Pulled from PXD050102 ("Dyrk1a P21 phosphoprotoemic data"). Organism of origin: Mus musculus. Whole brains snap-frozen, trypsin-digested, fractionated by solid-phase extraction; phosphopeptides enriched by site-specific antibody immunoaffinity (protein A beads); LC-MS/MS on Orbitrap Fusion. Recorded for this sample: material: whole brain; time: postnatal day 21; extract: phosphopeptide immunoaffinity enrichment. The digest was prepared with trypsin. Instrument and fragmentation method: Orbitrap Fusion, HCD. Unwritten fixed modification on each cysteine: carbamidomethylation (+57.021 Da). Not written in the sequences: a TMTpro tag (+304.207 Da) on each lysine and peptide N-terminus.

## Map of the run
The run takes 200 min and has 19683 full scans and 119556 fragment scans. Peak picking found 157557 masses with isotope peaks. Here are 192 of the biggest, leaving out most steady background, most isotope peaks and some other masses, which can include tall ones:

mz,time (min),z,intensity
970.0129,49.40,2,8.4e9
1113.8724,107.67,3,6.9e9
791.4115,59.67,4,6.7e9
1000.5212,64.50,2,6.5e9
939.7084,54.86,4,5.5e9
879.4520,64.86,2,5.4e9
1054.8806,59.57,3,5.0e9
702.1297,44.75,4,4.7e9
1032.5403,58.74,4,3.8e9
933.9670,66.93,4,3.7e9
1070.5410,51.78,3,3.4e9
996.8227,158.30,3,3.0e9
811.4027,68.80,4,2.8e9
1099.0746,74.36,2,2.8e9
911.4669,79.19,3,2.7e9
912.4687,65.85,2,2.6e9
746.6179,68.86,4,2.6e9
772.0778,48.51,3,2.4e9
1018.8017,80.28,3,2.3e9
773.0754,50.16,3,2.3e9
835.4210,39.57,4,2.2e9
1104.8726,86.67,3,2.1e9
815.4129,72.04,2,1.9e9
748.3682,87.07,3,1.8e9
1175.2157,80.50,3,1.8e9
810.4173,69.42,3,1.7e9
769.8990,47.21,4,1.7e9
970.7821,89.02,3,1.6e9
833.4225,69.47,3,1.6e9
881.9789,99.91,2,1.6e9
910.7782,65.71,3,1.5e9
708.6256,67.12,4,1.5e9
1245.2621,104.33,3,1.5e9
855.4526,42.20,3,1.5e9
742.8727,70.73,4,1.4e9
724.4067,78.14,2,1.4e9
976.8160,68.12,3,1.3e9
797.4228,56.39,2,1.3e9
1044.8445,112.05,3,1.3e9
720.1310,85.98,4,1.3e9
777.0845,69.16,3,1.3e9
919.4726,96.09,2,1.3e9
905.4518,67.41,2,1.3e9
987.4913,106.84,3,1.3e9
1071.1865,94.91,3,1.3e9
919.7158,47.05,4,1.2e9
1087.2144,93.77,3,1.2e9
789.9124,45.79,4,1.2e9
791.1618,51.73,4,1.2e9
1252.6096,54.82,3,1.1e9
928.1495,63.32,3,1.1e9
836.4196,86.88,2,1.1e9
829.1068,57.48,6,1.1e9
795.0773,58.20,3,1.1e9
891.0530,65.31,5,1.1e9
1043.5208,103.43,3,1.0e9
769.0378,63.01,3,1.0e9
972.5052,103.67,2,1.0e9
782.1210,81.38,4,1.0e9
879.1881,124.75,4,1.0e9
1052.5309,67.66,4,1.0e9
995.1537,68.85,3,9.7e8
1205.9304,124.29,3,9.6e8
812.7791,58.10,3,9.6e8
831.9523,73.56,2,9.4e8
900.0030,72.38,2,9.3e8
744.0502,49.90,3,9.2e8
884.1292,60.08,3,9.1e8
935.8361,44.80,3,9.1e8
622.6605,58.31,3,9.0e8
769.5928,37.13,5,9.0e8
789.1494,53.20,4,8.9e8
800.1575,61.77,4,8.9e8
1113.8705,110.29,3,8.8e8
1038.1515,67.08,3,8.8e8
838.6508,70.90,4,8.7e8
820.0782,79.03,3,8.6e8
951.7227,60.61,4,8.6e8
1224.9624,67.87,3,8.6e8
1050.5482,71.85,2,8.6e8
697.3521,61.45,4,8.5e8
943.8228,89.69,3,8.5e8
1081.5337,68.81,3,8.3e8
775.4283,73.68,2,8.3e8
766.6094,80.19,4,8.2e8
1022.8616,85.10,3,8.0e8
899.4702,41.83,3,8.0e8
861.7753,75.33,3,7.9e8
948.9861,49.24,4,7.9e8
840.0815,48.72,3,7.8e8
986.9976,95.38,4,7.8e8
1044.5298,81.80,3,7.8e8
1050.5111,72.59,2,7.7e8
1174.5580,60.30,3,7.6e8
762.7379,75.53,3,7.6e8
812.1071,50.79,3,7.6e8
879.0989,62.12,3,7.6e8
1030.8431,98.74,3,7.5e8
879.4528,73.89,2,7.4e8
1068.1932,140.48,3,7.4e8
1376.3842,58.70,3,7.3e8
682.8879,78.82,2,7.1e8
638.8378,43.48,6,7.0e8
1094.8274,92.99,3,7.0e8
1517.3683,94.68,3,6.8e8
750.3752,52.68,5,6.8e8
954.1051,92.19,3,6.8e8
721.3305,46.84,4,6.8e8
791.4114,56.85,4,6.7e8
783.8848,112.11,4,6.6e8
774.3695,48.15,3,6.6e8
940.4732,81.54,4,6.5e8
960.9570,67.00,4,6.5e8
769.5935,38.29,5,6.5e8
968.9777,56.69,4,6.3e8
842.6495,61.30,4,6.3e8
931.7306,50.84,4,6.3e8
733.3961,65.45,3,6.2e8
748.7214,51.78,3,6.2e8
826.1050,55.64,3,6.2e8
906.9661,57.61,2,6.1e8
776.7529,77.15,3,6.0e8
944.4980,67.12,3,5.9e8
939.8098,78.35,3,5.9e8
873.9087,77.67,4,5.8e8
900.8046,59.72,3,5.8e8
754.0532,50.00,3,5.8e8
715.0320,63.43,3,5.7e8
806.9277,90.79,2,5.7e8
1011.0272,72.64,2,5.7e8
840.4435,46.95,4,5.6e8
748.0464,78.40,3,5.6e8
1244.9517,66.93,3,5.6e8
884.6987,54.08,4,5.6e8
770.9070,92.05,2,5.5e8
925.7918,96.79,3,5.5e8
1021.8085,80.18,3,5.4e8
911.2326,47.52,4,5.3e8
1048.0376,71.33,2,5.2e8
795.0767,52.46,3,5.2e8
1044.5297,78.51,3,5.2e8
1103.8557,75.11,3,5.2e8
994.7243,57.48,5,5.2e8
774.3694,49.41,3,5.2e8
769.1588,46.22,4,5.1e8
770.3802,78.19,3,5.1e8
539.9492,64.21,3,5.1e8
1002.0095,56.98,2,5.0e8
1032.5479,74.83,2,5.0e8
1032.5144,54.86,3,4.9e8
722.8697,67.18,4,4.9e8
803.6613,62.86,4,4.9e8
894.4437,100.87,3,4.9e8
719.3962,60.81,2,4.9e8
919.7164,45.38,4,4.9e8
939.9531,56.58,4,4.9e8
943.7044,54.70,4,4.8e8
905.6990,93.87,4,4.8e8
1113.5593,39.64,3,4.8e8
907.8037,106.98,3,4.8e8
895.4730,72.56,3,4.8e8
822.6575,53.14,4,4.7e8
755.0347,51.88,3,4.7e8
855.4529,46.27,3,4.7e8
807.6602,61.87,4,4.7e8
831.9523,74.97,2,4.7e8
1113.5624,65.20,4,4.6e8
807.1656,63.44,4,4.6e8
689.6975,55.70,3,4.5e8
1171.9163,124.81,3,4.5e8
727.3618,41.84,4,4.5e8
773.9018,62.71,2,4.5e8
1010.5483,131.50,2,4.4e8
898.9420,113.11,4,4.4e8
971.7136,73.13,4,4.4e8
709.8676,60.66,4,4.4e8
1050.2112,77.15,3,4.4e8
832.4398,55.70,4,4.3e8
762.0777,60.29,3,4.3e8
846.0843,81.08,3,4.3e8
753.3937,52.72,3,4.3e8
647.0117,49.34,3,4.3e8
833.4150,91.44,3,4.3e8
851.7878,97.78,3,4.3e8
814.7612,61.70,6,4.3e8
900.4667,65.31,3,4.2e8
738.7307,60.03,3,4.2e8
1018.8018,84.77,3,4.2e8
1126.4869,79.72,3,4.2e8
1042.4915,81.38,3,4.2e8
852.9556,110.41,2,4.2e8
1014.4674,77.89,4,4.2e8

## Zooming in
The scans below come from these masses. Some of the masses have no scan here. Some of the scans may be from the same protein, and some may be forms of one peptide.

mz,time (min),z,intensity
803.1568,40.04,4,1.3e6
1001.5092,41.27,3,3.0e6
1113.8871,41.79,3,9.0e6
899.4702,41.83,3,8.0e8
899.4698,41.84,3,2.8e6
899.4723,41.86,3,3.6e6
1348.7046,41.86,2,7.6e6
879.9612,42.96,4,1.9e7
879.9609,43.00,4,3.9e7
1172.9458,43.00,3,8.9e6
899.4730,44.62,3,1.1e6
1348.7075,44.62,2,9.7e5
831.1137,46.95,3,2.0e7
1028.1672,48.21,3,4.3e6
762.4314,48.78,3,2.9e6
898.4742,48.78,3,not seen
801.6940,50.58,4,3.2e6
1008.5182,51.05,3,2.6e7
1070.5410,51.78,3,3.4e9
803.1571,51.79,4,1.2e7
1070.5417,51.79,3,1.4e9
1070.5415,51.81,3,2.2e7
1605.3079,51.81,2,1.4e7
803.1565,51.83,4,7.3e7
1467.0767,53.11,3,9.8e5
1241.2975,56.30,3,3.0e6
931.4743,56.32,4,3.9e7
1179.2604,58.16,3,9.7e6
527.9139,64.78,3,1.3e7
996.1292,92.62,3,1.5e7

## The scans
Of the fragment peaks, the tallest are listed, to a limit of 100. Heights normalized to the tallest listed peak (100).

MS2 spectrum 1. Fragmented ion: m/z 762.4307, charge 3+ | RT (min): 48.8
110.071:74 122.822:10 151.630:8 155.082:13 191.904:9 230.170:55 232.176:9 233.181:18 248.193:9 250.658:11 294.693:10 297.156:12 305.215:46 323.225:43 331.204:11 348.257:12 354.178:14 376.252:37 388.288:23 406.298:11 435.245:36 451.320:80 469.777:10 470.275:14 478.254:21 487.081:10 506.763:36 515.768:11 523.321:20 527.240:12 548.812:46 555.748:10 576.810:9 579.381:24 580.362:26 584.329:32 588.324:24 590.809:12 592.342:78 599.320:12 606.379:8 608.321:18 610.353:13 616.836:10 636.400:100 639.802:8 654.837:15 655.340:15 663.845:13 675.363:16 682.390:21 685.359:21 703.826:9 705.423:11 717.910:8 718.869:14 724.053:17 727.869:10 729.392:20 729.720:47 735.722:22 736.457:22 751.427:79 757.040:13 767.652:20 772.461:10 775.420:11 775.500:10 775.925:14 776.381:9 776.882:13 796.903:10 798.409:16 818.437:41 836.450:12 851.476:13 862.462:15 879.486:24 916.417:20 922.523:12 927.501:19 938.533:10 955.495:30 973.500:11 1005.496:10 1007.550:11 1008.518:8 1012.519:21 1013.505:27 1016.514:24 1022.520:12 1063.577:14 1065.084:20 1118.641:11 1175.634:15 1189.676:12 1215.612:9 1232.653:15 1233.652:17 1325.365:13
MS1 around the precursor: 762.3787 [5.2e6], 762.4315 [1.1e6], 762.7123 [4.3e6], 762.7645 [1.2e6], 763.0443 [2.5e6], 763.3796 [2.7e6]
Ions assigned: 451.320 y1; 580.362 y2; 736.457 y4; 851.476 y5; 922.523 y6; 1118.641 y8; 1189.676 y9; 548.812 b4^2; 584.329 b5^2; 682.390 b7^2; 717.910 b8^2; 775.420 b9^2; 305.215 tag ion; 775.925 b9^2 isotope
Matches: {"EKDDAPVADGVEK": 0.90}

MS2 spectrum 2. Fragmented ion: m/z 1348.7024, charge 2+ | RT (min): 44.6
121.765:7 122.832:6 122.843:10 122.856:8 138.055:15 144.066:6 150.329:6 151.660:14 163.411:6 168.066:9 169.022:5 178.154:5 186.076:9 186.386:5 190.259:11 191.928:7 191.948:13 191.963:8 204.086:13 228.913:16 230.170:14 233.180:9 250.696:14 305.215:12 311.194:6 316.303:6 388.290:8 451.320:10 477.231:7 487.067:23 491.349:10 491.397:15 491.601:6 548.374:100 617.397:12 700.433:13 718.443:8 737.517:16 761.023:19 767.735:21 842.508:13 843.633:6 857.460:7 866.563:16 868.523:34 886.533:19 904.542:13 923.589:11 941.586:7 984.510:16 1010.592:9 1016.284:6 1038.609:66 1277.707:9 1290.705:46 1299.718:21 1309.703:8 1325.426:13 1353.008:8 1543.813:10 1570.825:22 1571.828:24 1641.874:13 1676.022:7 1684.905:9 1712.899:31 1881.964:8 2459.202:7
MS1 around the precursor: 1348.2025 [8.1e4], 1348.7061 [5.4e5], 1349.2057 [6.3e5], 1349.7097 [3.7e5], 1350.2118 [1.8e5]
Ions assigned: 451.320 y1; 548.374 y2; 984.510 y6; 737.517 b1; 866.563 b2; 923.589 b3; 1038.609 b4; 1570.825 b10; 1641.874 b11; 1712.899 b12; 617.397 y3-98; 718.443 y4-98; 886.533 y6-98; 1684.905 a12; 1299.718 p-98^2; 305.215 tag ion; 1571.828 b10 isotope
Matches: {"KEGDGSATTDAAPATS(+79.97)PK": 0.98}

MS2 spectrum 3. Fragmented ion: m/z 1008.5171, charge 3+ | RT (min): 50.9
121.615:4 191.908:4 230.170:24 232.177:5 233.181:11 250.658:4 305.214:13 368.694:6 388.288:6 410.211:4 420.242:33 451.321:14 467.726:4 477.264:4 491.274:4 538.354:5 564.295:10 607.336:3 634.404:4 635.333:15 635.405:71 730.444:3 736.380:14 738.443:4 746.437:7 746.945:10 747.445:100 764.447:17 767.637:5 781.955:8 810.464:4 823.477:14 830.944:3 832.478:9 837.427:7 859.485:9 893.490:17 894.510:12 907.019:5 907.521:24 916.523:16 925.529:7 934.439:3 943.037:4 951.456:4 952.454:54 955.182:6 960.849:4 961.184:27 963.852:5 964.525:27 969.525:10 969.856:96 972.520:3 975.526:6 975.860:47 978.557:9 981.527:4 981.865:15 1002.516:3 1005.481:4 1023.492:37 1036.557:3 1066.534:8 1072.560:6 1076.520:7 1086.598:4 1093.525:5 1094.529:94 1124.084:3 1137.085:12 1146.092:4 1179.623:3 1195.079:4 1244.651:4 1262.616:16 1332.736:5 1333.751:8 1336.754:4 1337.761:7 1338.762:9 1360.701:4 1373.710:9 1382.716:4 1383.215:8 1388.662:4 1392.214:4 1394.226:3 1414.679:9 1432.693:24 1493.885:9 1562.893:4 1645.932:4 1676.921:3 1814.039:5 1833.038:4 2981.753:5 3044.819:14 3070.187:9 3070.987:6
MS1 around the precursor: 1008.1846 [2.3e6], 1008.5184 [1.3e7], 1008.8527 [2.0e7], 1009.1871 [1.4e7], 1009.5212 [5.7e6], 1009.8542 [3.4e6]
Ions assigned: 451.321 y1; 538.354 y2; 635.405 y3; 764.447 y4; 893.490 y5; 964.525 y6; 1493.885 y8; 747.445 y8^2; 830.944 y9^2; 1036.557 y14^2; 420.242 b1; 477.264 b2; 564.295 b3; 635.333 b4; 736.380 b5; 837.427 b6; 952.454 b7; 1023.492 b8; 1094.529 b9; 1262.616 b11; 1195.079 b18^2; 746.437 y4-18; 738.443 y8-18^2; 1562.893 y9-98; 781.955 y9-98^2; 832.478 y10-98^2; 916.523 y12-98^2; 934.439 b7-18; 1005.481 b8-18; 1076.520 b9-18; 1432.693 b13-98; 981.527 b15-98^2; 1146.092 b18-98^2; 607.336 a4; 1066.534 a9; 975.860 p-98^3; 1002.516 p-18^3; 730.444 int(PKAE); 859.485 int(PKAEE); 305.214 tag ion
Matches: {"DGSATTDAAPATS(+79.97)PKAEEPSK": 0.99}

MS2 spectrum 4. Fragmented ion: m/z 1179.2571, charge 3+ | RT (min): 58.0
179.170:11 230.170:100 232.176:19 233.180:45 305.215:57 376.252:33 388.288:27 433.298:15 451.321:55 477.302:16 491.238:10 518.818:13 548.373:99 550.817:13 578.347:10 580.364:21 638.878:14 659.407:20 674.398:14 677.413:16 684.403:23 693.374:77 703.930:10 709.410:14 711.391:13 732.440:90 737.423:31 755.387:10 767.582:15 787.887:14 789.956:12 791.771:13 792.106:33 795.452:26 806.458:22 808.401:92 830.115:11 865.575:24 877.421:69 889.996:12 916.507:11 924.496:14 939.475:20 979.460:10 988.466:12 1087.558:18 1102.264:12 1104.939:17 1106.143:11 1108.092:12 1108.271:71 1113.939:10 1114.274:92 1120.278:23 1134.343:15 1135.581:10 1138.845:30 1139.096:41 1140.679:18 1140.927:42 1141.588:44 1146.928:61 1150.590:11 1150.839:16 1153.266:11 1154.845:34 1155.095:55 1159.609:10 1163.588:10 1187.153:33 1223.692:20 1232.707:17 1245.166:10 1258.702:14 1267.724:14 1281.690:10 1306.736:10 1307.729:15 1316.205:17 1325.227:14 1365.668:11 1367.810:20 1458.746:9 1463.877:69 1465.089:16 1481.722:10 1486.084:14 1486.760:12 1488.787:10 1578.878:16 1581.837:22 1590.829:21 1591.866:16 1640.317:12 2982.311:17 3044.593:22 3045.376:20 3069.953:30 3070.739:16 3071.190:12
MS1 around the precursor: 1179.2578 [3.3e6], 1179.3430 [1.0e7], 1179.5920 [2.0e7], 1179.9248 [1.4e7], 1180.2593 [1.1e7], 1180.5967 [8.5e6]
Ions assigned: 451.321 y1; 548.373 y2; 677.413 y3; 806.458 y4; 703.930 y7^2; 1463.877 y8; 732.440 y8^2; 789.956 y9^2; 889.996 y11^2; 1106.143 y12^2; 1281.690 y15^2; 376.252 b1; 477.302 b2; 578.347 b3; 693.374 b4; 1365.668 b17^2; 659.407 y3-18; 1232.707 y15-98^2; 1316.205 y16-98^2; 305.215 tag ion
Matches: {"ATTDNS(+79.97)PSS(+79.97)KAEDGPAKEEPK": 0.65, "ATTDNS(+79.97)PS(+79.97)SKAEDGPAKEEPK": 0.30}
The doubt is over which residue is modified.

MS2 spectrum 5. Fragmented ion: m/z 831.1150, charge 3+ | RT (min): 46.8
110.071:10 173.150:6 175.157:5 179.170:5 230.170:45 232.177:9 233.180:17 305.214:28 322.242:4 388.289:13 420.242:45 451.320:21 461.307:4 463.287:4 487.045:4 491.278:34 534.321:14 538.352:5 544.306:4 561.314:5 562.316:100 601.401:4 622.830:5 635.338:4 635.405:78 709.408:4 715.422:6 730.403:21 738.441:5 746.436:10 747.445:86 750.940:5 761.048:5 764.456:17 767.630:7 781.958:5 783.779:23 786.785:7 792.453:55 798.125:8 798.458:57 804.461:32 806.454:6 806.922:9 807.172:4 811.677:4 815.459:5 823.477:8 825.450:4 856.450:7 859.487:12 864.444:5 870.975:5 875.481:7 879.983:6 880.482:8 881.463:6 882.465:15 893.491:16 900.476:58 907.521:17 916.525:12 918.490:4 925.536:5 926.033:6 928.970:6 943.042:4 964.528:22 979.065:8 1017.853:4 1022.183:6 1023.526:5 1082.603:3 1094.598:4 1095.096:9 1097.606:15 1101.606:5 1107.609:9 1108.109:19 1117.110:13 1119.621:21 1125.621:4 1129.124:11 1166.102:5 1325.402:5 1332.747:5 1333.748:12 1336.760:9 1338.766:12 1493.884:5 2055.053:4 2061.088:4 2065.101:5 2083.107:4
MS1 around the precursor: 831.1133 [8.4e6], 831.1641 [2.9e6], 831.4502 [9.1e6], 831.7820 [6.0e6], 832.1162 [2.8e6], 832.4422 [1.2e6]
Compared with scan 3, the neutral mass is about 532.21 Da lighter. Recurring here: that scan's b1, y1, y2, y3, y5, y6, y8 and y8^2. Shifted by that mass, divided by the ion's charge: that scan's b8 to 491.278 (b2 here), b9 to 562.316 (b3 here), b11 to 730.403 (b5 here), b18^2 to 928.970 (b12^2 here).
Ions assigned: 451.320 y1; 538.352 y2; 635.405 y3; 893.491 y5; 964.528 y6; 1493.884 y8; 747.445 y8^2; 881.463 y10^2; 420.242 b1; 491.278 b2; 562.316 b3; 730.403 b5; 864.444 b11^2; 928.970 b12^2; 746.436 y4-18; 875.481 y5-18; 738.441 y8-18^2; 781.958 y9-98^2; 916.525 y12-98^2; 2055.053 y14-17; 544.306 b3-18; 900.476 b7-98; 715.422 b9-98^2; 750.940 b10-98^2; 815.459 b11-98^2; 879.983 b12-98^2; 463.287 a2; 534.321 a3; 798.458 p-98^3; 601.401 int(PKA); 859.487 int(PKAEE); 305.214 tag ion; 880.482 b12-98^2 isotope
Matches: {"DAAPATS(+79.97)PKAEEPSK": 0.98}

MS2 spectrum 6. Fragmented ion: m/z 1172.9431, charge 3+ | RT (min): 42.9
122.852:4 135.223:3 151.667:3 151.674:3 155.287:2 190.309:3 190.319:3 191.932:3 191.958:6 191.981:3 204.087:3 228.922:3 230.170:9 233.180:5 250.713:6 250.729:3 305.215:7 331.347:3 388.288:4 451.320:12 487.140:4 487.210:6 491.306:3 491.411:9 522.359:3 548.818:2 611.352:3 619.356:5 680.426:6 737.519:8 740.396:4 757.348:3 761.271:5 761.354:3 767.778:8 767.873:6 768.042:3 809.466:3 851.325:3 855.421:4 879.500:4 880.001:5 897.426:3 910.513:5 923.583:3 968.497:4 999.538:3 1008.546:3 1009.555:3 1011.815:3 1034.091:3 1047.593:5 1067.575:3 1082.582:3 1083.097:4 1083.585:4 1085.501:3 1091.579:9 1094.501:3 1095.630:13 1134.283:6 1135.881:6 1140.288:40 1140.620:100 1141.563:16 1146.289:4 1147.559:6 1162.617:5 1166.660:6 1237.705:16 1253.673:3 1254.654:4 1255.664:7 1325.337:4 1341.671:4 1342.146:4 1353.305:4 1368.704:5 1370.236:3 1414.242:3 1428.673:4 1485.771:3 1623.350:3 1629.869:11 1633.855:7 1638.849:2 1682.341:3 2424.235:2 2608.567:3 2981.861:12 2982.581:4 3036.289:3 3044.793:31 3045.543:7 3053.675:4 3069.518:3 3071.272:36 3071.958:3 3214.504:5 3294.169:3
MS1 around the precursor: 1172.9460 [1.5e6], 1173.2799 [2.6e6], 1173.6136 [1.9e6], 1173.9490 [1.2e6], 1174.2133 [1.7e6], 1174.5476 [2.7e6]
Ions assigned: 451.320 y1; 522.359 y2; 680.426 y4; 809.466 y5; 910.513 y6; 1254.654 y10; 879.500 y12^2; 1008.546 y14^2; 737.519 b1; 923.583 b3; 1095.630 b5; 1166.660 b6; 1237.705 b7; 619.356 b7^2; 999.538 y14-18^2; 1091.579 y16-98^2; 1162.617 y18-98^2; 1341.671 y22-98^2; 1047.593 b12-98^2; 1083.097 b13-98^2; 1140.288 p-98^3; 305.215 tag ion; 880.001 y12^2 isotope; 1140.620 p-98^3 isotope
Matches: {"KGEGDAAPS(+79.97)EEKAGSAETESAAK": 0.99}

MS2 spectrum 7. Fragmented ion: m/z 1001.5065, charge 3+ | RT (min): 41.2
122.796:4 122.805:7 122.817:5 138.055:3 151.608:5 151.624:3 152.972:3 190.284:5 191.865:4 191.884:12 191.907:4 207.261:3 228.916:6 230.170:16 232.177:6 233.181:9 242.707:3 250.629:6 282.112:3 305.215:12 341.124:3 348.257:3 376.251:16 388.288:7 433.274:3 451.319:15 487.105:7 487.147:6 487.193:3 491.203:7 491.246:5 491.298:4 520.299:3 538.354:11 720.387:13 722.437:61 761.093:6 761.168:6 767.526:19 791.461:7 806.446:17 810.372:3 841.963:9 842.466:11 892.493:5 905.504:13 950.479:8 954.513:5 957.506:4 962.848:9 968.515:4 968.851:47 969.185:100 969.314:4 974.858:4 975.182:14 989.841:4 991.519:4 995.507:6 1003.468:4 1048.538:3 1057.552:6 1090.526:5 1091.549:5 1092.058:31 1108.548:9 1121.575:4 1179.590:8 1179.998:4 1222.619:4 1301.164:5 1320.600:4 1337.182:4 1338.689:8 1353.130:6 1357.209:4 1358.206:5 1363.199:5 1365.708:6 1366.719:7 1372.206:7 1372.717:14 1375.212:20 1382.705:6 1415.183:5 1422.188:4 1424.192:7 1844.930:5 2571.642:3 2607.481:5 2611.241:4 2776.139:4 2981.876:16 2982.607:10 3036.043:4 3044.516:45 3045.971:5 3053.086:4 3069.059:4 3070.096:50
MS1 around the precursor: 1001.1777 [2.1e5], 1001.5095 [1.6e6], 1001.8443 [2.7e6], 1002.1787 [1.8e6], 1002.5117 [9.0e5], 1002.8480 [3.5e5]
Ions assigned: 451.319 y1; 538.354 y2; 722.437 y4; 1003.468 y6; 1320.600 y9; 1091.549 y15^2; 376.251 b1; 433.274 b2; 520.299 b3; 720.387 b5; 950.479 b7; 1108.548 b9; 1179.590 b10; 806.446 b11^2; 841.963 b12^2; 892.493 b13^2; 1057.552 b16^2; 791.461 y5-98; 905.504 y6-98; 1121.575 y8-98; 1222.619 y9-98; 1090.526 b9-18; 991.519 b15-18^2; 1048.538 b16-18^2; 1092.058 b17-98^2; 348.257 a1; 968.851 p-98^3; 995.507 p-18^3; 305.215 tag ion; 842.466 b12^2 isotope; 969.185 p-98^3 isotope
Matches: {"AGSAETESAAKATTDNS(+79.97)PSSK": 0.99}

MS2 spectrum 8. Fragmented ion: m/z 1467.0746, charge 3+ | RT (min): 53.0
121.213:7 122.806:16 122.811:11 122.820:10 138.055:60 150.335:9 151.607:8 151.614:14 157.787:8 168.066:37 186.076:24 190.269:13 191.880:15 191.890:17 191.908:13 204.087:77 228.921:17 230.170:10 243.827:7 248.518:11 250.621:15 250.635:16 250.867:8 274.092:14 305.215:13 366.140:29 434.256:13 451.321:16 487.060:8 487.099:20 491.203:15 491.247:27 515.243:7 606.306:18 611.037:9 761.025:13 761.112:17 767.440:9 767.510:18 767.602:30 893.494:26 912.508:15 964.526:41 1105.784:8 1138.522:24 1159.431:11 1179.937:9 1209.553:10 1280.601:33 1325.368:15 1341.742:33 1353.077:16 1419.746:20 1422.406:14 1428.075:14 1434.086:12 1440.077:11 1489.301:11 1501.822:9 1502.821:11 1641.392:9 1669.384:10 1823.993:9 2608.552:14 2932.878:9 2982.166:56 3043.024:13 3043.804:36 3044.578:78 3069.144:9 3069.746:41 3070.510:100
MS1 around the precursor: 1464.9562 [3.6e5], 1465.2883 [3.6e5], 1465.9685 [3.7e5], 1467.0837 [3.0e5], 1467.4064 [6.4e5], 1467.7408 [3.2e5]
Ions assigned: 451.321 y1; 893.494 y5; 964.526 y6; 1823.993 y12; 912.508 y12^2; 1341.742 y17^2; 434.256 b1; 606.306 b3; 1138.522 b9; 1209.553 b10; 1280.601 b11; 1434.086 p-98^3; 305.215 tag ion
Matches: {"EGDGSATTDAAPATS(+79.97)PKAEEPSKAGDAPSEEK with an M+1 precursor": 0.80, "EGDGSATTDAAPAT(+79.97)SPKAEEPSKAGDAPSEEK with an M+1 precursor": 0.05}
The doubt is over which residue is modified.

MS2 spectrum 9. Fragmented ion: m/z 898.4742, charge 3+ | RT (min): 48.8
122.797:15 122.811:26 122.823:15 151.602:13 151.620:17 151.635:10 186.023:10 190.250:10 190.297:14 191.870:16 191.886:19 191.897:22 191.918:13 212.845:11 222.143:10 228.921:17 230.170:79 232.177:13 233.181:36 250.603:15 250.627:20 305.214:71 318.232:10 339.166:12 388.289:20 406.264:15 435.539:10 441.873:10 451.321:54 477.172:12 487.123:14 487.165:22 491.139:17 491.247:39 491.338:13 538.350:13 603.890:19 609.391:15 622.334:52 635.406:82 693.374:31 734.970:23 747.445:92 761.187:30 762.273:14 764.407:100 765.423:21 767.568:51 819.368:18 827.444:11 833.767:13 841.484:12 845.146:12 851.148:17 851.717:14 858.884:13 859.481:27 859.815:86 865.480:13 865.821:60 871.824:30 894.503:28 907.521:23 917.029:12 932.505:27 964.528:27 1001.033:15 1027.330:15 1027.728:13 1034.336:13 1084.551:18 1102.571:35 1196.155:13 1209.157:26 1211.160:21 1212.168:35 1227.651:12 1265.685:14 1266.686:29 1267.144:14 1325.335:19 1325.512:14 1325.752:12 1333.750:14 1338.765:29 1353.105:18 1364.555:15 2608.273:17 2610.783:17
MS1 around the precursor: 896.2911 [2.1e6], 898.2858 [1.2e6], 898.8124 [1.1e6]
Against scan 5, this peptide measures about 202.08 Da heavier. The peaks in common include scan 5's y1, y2, y3, y6 and y8^2. Shifted by that mass: scan 5's b1 to 622.334 (b3 here), b3 to 764.407 (b5 here).
Ions assigned: 451.321 y1; 538.350 y2; 635.406 y3; 964.528 y6; 747.445 y8^2; 1001.033 y13^2; 406.264 b1; 622.334 b3; 693.374 b4; 764.407 b5; 932.505 b7; 1102.571 b9-98; 865.821 p-98^3; 859.481 int(PKAEE); 305.214 tag ion
Matches: {"TTDAAPATS(+79.97)PKAEEPSK": 0.80, "TTDAAPAT(+79.97)SPKAEEPSK": 0.20}
The doubt is over which residue is modified.

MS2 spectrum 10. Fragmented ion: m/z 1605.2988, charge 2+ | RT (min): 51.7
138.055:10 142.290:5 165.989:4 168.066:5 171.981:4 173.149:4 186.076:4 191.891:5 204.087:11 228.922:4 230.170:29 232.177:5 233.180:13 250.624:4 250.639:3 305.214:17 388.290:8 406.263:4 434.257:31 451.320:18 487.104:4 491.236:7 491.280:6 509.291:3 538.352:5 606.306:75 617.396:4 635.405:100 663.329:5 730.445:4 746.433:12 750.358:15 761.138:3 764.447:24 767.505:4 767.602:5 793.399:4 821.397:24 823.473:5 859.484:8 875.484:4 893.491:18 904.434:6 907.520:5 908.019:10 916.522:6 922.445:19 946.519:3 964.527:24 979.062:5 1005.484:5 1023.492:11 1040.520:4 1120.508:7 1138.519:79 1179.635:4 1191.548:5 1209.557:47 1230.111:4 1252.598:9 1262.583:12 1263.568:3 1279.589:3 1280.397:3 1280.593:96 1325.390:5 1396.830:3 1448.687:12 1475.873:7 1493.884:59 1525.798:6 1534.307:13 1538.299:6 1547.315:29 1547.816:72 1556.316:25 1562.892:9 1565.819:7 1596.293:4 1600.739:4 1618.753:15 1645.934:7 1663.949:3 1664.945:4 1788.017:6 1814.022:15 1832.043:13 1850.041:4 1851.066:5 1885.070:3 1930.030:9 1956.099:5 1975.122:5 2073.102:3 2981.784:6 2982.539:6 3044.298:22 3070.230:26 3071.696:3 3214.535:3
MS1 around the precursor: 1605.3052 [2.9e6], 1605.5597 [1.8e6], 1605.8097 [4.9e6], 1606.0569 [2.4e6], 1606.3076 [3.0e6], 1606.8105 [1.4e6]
Against scan 3, the neutral mass is about 186.05 Da heavier. Recurring here: that scan's y1, y2, y3, y4, y5, y6 and y8. Moved by the same mass: that scan's b1 to 606.306 (b3 here), b2 to 663.329 (b4 here), b3 to 750.358 (b5 here), b4 to 821.397 (b6 here), b5 to 922.445 (b7 here).
Ions assigned: 451.320 y1; 538.352 y2; 635.405 y3; 764.447 y4; 893.491 y5; 964.527 y6; 1396.830 y7; 1493.884 y8; 1930.030 y12; 434.257 b1; 491.280 b2; 606.306 b3; 663.329 b4; 750.358 b5; 821.397 b6; 922.445 b7; 1023.492 b8; 1138.519 b9; 1209.557 b10; 1280.593 b11; 1448.687 b13; 617.396 y3-18; 746.433 y4-18; 875.484 y5-18; 946.519 y6-18; 1475.873 y8-18; 1562.892 y9-98; 1663.949 y10-98; 1832.043 y12-98; 916.522 y12-98^2; 904.434 b7-18; 1005.484 b8-18; 1120.508 b9-18; 1191.548 b10-18; 1262.583 b11-18; 1618.753 b15-98; 1279.589 b20-17^2; 406.263 a1; 793.399 a6; 1252.598 a11; 1556.316 p-98^2; 1596.293 p-18^2; 730.445 int(PKAE); 859.484 int(PKAEE); 305.214 tag ion; 1664.945 y10-98 isotope
Matches: {"EGDGSATTDAAPATS(+79.97)PKAEEPSK": 0.99}

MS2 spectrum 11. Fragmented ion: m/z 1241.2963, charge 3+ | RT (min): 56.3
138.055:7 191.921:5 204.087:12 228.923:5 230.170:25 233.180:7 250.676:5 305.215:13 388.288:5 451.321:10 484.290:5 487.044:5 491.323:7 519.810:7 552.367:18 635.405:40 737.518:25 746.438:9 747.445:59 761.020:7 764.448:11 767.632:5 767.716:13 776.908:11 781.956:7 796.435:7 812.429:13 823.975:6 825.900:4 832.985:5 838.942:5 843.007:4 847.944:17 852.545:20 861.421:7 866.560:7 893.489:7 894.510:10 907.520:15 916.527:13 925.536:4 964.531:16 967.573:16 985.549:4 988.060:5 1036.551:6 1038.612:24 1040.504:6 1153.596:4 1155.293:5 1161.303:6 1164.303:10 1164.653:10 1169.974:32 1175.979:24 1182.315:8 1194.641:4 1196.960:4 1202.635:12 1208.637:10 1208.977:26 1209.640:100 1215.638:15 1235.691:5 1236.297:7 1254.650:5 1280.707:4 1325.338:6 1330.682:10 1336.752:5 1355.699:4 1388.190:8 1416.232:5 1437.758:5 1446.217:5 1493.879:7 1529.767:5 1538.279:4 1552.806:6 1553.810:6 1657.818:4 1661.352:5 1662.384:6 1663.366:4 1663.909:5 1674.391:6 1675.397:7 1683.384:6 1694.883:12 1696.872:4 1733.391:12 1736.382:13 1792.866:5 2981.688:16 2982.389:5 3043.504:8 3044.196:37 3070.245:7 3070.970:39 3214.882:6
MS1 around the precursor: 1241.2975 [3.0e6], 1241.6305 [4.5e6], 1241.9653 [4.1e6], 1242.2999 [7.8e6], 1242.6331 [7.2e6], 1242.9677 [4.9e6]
Compared with scan 10, the neutral mass is about 512.28 Da heavier. The peaks in common include that scan's y1, y3, y4, y5, y6 and y8. Moved by the same mass: that scan's b11 to 1792.866 (b12 here).
Ions assigned: 451.321 y1; 635.405 y3; 764.448 y4; 893.489 y5; 964.531 y6; 1493.879 y8; 747.445 y8^2; 1036.551 y14^2; 737.518 b1; 866.560 b2; 1038.612 b4; 519.810 b4^2; 825.900 b10^2; 861.421 b11^2; 1792.866 b12; 746.438 y4-18; 781.956 y9-98^2; 916.527 y12-98^2; 1164.653 b6-98; 1235.691 b7-98; 1552.806 b10-98; 776.908 b10-98^2; 812.429 b11-98^2; 1694.883 b12-98; 847.944 b12-98^2; 1330.682 b18-98^2; 1208.637 p-98^3; 305.215 tag ion; 1208.977 p-98^3 isotope; 1553.810 b10-98 isotope
Matches: {"KEGDGS(+79.97)ATTDAAPATS(+79.97)PKAEEPSK": 0.65, "KEGDGSAT(+79.97)TDAAPATS(+79.97)PKAEEPSK": 0.20, "KEGDGSATT(+79.97)DAAPATS(+79.97)PKAEEPSK": 0.10}
The doubt is over which residue is modified.

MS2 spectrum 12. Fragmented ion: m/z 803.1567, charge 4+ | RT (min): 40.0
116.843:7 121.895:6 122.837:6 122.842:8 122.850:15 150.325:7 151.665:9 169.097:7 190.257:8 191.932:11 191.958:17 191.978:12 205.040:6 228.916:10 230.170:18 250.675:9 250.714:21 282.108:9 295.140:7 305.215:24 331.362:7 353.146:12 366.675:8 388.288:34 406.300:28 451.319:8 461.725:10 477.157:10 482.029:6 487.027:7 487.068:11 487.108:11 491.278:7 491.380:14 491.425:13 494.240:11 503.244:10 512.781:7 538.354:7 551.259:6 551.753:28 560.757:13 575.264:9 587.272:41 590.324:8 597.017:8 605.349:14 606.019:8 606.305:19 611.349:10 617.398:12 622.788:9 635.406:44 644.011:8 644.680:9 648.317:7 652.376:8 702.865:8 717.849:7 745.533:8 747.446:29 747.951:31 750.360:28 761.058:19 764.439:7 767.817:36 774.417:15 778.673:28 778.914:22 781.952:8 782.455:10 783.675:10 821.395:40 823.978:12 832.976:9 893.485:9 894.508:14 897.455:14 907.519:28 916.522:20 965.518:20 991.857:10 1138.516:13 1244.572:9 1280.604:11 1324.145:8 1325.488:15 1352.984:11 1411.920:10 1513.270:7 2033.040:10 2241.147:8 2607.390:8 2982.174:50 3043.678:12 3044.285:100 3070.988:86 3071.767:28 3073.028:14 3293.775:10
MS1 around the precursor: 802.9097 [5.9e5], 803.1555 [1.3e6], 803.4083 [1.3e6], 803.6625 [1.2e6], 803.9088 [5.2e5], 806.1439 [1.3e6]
The same neutral mass as scan 10, in a different charge state, but 12 min earlier. The peaks in common include that scan's b6, b9, b11, y1, y2, y3, y4 and y5.
Ions assigned: 451.319 y1; 538.354 y2; 635.406 y3; 764.439 y4; 893.485 y5; 747.446 y8^2; 965.518 y12^2; 644.011 y12^3; 491.278 b2; 606.305 b3; 750.360 b5; 821.395 b6; 1138.516 b9; 1280.604 b11; 617.398 y3-18; 781.952 y9-98^2; 916.522 y12-98^2; 778.673 p-98^4; 305.215 tag ion; 747.951 y8^2 isotope; 782.455 y9-98^2 isotope
Matches: {"EGDGSATTDAAPATS(+79.97)PKAEEPSK": 0.98}

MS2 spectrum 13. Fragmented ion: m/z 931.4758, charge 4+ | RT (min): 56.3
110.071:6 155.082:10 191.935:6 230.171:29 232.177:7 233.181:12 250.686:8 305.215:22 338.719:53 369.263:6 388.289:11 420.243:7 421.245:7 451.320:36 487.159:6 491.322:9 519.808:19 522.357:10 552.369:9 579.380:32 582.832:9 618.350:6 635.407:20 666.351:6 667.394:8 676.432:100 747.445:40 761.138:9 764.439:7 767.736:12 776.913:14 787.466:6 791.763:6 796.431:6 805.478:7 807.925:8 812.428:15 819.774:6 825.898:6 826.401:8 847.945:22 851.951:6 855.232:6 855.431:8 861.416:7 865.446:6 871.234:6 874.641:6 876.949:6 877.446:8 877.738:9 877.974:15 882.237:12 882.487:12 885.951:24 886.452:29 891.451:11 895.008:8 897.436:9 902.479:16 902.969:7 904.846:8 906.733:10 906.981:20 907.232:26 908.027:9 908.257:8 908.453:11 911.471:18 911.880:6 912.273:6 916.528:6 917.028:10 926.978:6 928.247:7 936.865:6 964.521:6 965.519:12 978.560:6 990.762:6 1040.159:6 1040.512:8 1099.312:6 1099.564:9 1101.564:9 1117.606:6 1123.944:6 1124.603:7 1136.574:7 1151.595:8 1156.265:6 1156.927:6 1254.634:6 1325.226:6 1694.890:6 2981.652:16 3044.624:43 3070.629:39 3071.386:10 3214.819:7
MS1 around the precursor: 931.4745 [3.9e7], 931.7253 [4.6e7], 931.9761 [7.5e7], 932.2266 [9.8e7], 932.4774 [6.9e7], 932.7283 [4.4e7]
Ions assigned: 451.320 y1; 635.407 y3; 764.439 y4; 964.521 y6; 747.445 y8^2; 965.519 y12^2; 369.263 b1^2; 519.808 b4^2; 825.898 b10^2; 861.416 b11^2; 916.528 y12-98^2; 582.832 b6-98^2; 618.350 b7-98^2; 776.913 b10-98^2; 812.428 b11-98^2; 1694.890 b12-98; 847.945 b12-98^2; 906.733 p-98^4; 926.978 p-17^4; 305.215 tag ion; 826.401 b10^2 isotope; 906.981 p-98^4 isotope; 907.232 p-98^4 2nd isotope; 917.028 y12-98^2 isotope
Matches: {"KEGDGS(+79.97)ATTDAAPATS(+79.97)PKAEEPSK with an M+1 precursor": 0.85, "KEGDGS(+79.97)ATTDAAPAT(+79.97)SPKAEEPSK with an M+1 precursor": 0.10}
The doubt is over which residue is modified.

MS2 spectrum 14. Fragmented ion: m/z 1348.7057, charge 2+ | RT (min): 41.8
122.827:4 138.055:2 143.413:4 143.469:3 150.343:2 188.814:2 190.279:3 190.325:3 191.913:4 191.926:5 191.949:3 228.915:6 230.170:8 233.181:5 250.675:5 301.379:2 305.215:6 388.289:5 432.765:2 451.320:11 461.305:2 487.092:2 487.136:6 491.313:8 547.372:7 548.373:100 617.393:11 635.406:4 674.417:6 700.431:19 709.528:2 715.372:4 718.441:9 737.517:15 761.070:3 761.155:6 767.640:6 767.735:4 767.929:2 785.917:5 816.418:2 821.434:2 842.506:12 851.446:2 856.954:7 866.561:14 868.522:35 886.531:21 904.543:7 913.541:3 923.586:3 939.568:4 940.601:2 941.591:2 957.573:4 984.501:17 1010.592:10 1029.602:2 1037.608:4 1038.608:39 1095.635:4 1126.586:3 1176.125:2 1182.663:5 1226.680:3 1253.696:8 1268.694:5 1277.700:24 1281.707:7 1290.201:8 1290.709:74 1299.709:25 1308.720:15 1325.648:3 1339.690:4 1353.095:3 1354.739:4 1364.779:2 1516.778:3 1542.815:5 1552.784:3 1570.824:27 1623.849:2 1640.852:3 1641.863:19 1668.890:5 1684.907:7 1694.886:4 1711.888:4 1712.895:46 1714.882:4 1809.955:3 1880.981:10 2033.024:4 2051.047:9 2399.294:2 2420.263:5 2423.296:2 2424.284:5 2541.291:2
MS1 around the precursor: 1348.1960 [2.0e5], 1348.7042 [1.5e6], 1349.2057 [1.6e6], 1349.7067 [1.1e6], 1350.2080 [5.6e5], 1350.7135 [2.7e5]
The same precursor as scan 2, but 3 min earlier. The peaks in common include that scan's b3, b4, b10, b11, b12, y1, y2 and y6.
Ions assigned: 451.320 y1; 548.373 y2; 715.372 y3; 816.418 y4; 984.501 y6; 1126.586 y8; 737.517 b1; 866.561 b2; 923.586 b3; 1038.608 b4; 1095.635 b5; 1182.663 b6; 1253.696 b7; 1354.739 b8; 1570.824 b10; 785.917 b10^2; 1641.863 b11; 821.434 b11^2; 1712.895 b12; 856.954 b12^2; 1809.955 b13; 1880.981 b14; 617.393 y3-98; 718.441 y4-98; 886.531 y6-98; 957.573 y7-98; 1325.648 y10-17; 1623.849 b11-18; 1694.886 b12-18; 2051.047 b16-98; 709.528 a1; 1684.907 a12; 1299.709 p-98^2; 1339.690 p-18^2; 305.215 tag ion
Matches: {"KEGDGSATTDAAPATS(+79.97)PK": 0.98}

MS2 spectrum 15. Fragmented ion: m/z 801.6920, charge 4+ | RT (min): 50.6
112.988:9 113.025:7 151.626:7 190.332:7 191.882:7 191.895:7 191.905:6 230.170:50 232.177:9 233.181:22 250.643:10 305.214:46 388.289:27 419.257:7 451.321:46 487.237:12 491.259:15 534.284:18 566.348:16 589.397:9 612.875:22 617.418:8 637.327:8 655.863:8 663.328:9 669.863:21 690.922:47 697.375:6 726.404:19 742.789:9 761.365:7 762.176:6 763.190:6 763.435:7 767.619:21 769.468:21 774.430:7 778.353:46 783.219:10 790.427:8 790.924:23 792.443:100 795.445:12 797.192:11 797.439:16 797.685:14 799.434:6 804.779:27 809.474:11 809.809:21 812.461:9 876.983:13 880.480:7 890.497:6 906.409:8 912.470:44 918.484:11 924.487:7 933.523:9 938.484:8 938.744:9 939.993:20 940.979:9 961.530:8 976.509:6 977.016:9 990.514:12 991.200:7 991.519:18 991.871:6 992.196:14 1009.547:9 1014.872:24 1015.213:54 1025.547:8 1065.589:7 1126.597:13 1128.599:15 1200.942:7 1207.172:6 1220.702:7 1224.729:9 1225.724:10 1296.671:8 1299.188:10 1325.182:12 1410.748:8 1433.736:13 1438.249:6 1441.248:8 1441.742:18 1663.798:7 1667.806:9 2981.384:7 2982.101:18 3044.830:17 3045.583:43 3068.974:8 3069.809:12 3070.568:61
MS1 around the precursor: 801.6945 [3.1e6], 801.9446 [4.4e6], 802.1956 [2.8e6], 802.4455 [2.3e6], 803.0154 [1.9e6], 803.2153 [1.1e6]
Ions assigned: 451.321 y1; 566.348 y2; 792.443 y4; 612.875 y5^2; 690.922 y7^2; 812.461 y9^2; 876.983 y10^2; 933.523 y11^2; 809.474 y13^3; 419.257 b1; 534.284 b2; 663.328 b3; 778.353 b4; 906.409 b5; 669.863 b6^2; 726.404 b7^2; 790.924 b8^2; 912.470 b10^2; 940.979 b11^2; 990.514 b12^2; 804.779 b13^3; 918.484 b16^3; 774.430 y4-18; 797.192 p-18^4; 797.439 p-17^4; 589.397 int(GVK); 305.214 tag ion; 797.685 p-17^4 isotope; 809.809 y13^3 isotope
Matches: {"NDEDQKIEQDGVKPEDK": 0.99}

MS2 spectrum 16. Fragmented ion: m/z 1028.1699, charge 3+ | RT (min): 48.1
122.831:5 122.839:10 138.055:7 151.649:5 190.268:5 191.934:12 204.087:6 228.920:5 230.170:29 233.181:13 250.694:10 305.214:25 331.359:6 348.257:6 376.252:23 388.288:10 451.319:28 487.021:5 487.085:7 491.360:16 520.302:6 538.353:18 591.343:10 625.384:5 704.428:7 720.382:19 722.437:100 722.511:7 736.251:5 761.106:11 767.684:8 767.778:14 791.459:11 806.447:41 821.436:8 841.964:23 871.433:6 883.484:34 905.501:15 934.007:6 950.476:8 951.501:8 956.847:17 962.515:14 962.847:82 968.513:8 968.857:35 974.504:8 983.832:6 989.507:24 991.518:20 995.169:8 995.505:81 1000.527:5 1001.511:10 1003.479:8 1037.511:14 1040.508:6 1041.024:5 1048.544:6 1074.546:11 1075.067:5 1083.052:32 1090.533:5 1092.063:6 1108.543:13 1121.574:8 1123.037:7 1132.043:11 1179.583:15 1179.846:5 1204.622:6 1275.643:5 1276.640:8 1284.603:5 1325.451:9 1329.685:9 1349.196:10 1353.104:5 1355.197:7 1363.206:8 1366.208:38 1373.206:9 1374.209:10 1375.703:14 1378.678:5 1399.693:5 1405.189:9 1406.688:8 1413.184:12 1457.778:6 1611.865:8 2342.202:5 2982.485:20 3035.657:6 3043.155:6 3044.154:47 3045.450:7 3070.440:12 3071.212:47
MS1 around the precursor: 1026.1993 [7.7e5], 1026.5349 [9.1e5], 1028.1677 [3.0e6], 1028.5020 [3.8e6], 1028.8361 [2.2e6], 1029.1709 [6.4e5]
Against scan 7, the neutral mass is about 79.99 Da heavier. The peaks in common include that scan's b9, b10, b11^2, b12^2, y1, y2, y4 and y6.
Ions assigned: 451.319 y1; 538.353 y2; 625.384 y3; 722.437 y4; 1003.479 y6; 376.252 b1; 520.302 b3; 591.343 b4; 720.382 b5; 821.436 b6; 950.476 b7; 1037.511 b8; 1108.543 b9; 1179.583 b10; 806.447 b11^2; 841.964 b12^2; 1040.508 b15^2; 704.428 y4-18; 791.459 y5-98; 871.433 y5-18; 905.501 y6-98; 1121.574 y8-98; 974.504 y13-98^2; 1090.533 b9-18; 883.484 b13-98^2; 934.007 b14-98^2; 991.518 b15-98^2; 1048.544 b16-98^2; 1132.043 b17-98^2; 348.257 a1; 995.505 p-98^3; 305.214 tag ion
Matches: {"AGSAETESAAKAT(+79.97)TDNS(+79.97)PSSK": 0.99}

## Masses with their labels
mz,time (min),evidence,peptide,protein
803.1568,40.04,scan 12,EGDGSATTDAAPATS(+79.97)PKAEEPSK,Gap43
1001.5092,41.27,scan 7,AGSAETESAAKATTDNS(+79.97)PSSK,Gap43
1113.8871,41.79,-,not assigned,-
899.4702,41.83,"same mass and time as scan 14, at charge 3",KEGDGSATTDAAPATS(+79.97)PK,Gap43
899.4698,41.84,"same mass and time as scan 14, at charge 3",KEGDGSATTDAAPATS(+79.97)PK,Gap43
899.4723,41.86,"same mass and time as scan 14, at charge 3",KEGDGSATTDAAPATS(+79.97)PK,Gap43
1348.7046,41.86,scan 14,KEGDGSATTDAAPATS(+79.97)PK,Gap43
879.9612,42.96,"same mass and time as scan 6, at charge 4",KGEGDAAPS(+79.97)EEKAGSAETESAAK,Gap43
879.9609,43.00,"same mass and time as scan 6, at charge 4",KGEGDAAPS(+79.97)EEKAGSAETESAAK,Gap43
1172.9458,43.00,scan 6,KGEGDAAPS(+79.97)EEKAGSAETESAAK,Gap43
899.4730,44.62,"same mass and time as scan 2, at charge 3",KEGDGSATTDAAPATS(+79.97)PK,Gap43
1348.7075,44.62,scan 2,KEGDGSATTDAAPATS(+79.97)PK,Gap43
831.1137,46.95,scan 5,DAAPATS(+79.97)PKAEEPSK,Gap43
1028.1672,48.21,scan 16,AGSAETESAAKAT(+79.97)TDNS(+79.97)PSSK,Gap43
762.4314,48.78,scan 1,EKDDAPVADGVEK,Gap43
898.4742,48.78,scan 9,TTDAAPATS(+79.97)PKAEEPSK (site uncertain),Gap43
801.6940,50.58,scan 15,NDEDQKIEQDGVKPEDK,Gap43
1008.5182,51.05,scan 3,DGSATTDAAPATS(+79.97)PKAEEPSK,Gap43
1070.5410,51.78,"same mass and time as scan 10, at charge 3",EGDGSATTDAAPATS(+79.97)PKAEEPSK,Gap43
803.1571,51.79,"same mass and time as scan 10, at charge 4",EGDGSATTDAAPATS(+79.97)PKAEEPSK,Gap43
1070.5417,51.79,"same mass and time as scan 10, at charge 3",EGDGSATTDAAPATS(+79.97)PKAEEPSK,Gap43
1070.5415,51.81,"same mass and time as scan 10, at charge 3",EGDGSATTDAAPATS(+79.97)PKAEEPSK,Gap43
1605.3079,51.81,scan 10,EGDGSATTDAAPATS(+79.97)PKAEEPSK,Gap43
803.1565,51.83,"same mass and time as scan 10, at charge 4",EGDGSATTDAAPATS(+79.97)PKAEEPSK,Gap43
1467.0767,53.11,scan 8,EGDGSATTDAAPATS(+79.97)PKAEEPSKAGDAPSEEK with an M+1 precursor (site uncertain),Gap43
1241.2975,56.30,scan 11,KEGDGS(+79.97)ATTDAAPATS(+79.97)PKAEEPSK (site uncertain),Gap43
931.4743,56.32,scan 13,KEGDGS(+79.97)ATTDAAPATS(+79.97)PKAEEPSK with an M+1 precursor (site uncertain),Gap43
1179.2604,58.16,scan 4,ATTDNS(+79.97)PSS(+79.97)KAEDGPAKEEPK (site uncertain),Gap43
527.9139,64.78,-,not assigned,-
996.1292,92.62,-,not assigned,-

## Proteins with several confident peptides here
- Scans 1, 2, 3, 4, 5, 6, 7, 8, 9, 10, 11, 12, 13, 14, 15 and 16: 12 peptides of Neuromodulin (Gap43, P06837). These scans cover residues 14-30 and 68-157 of its 227 residues.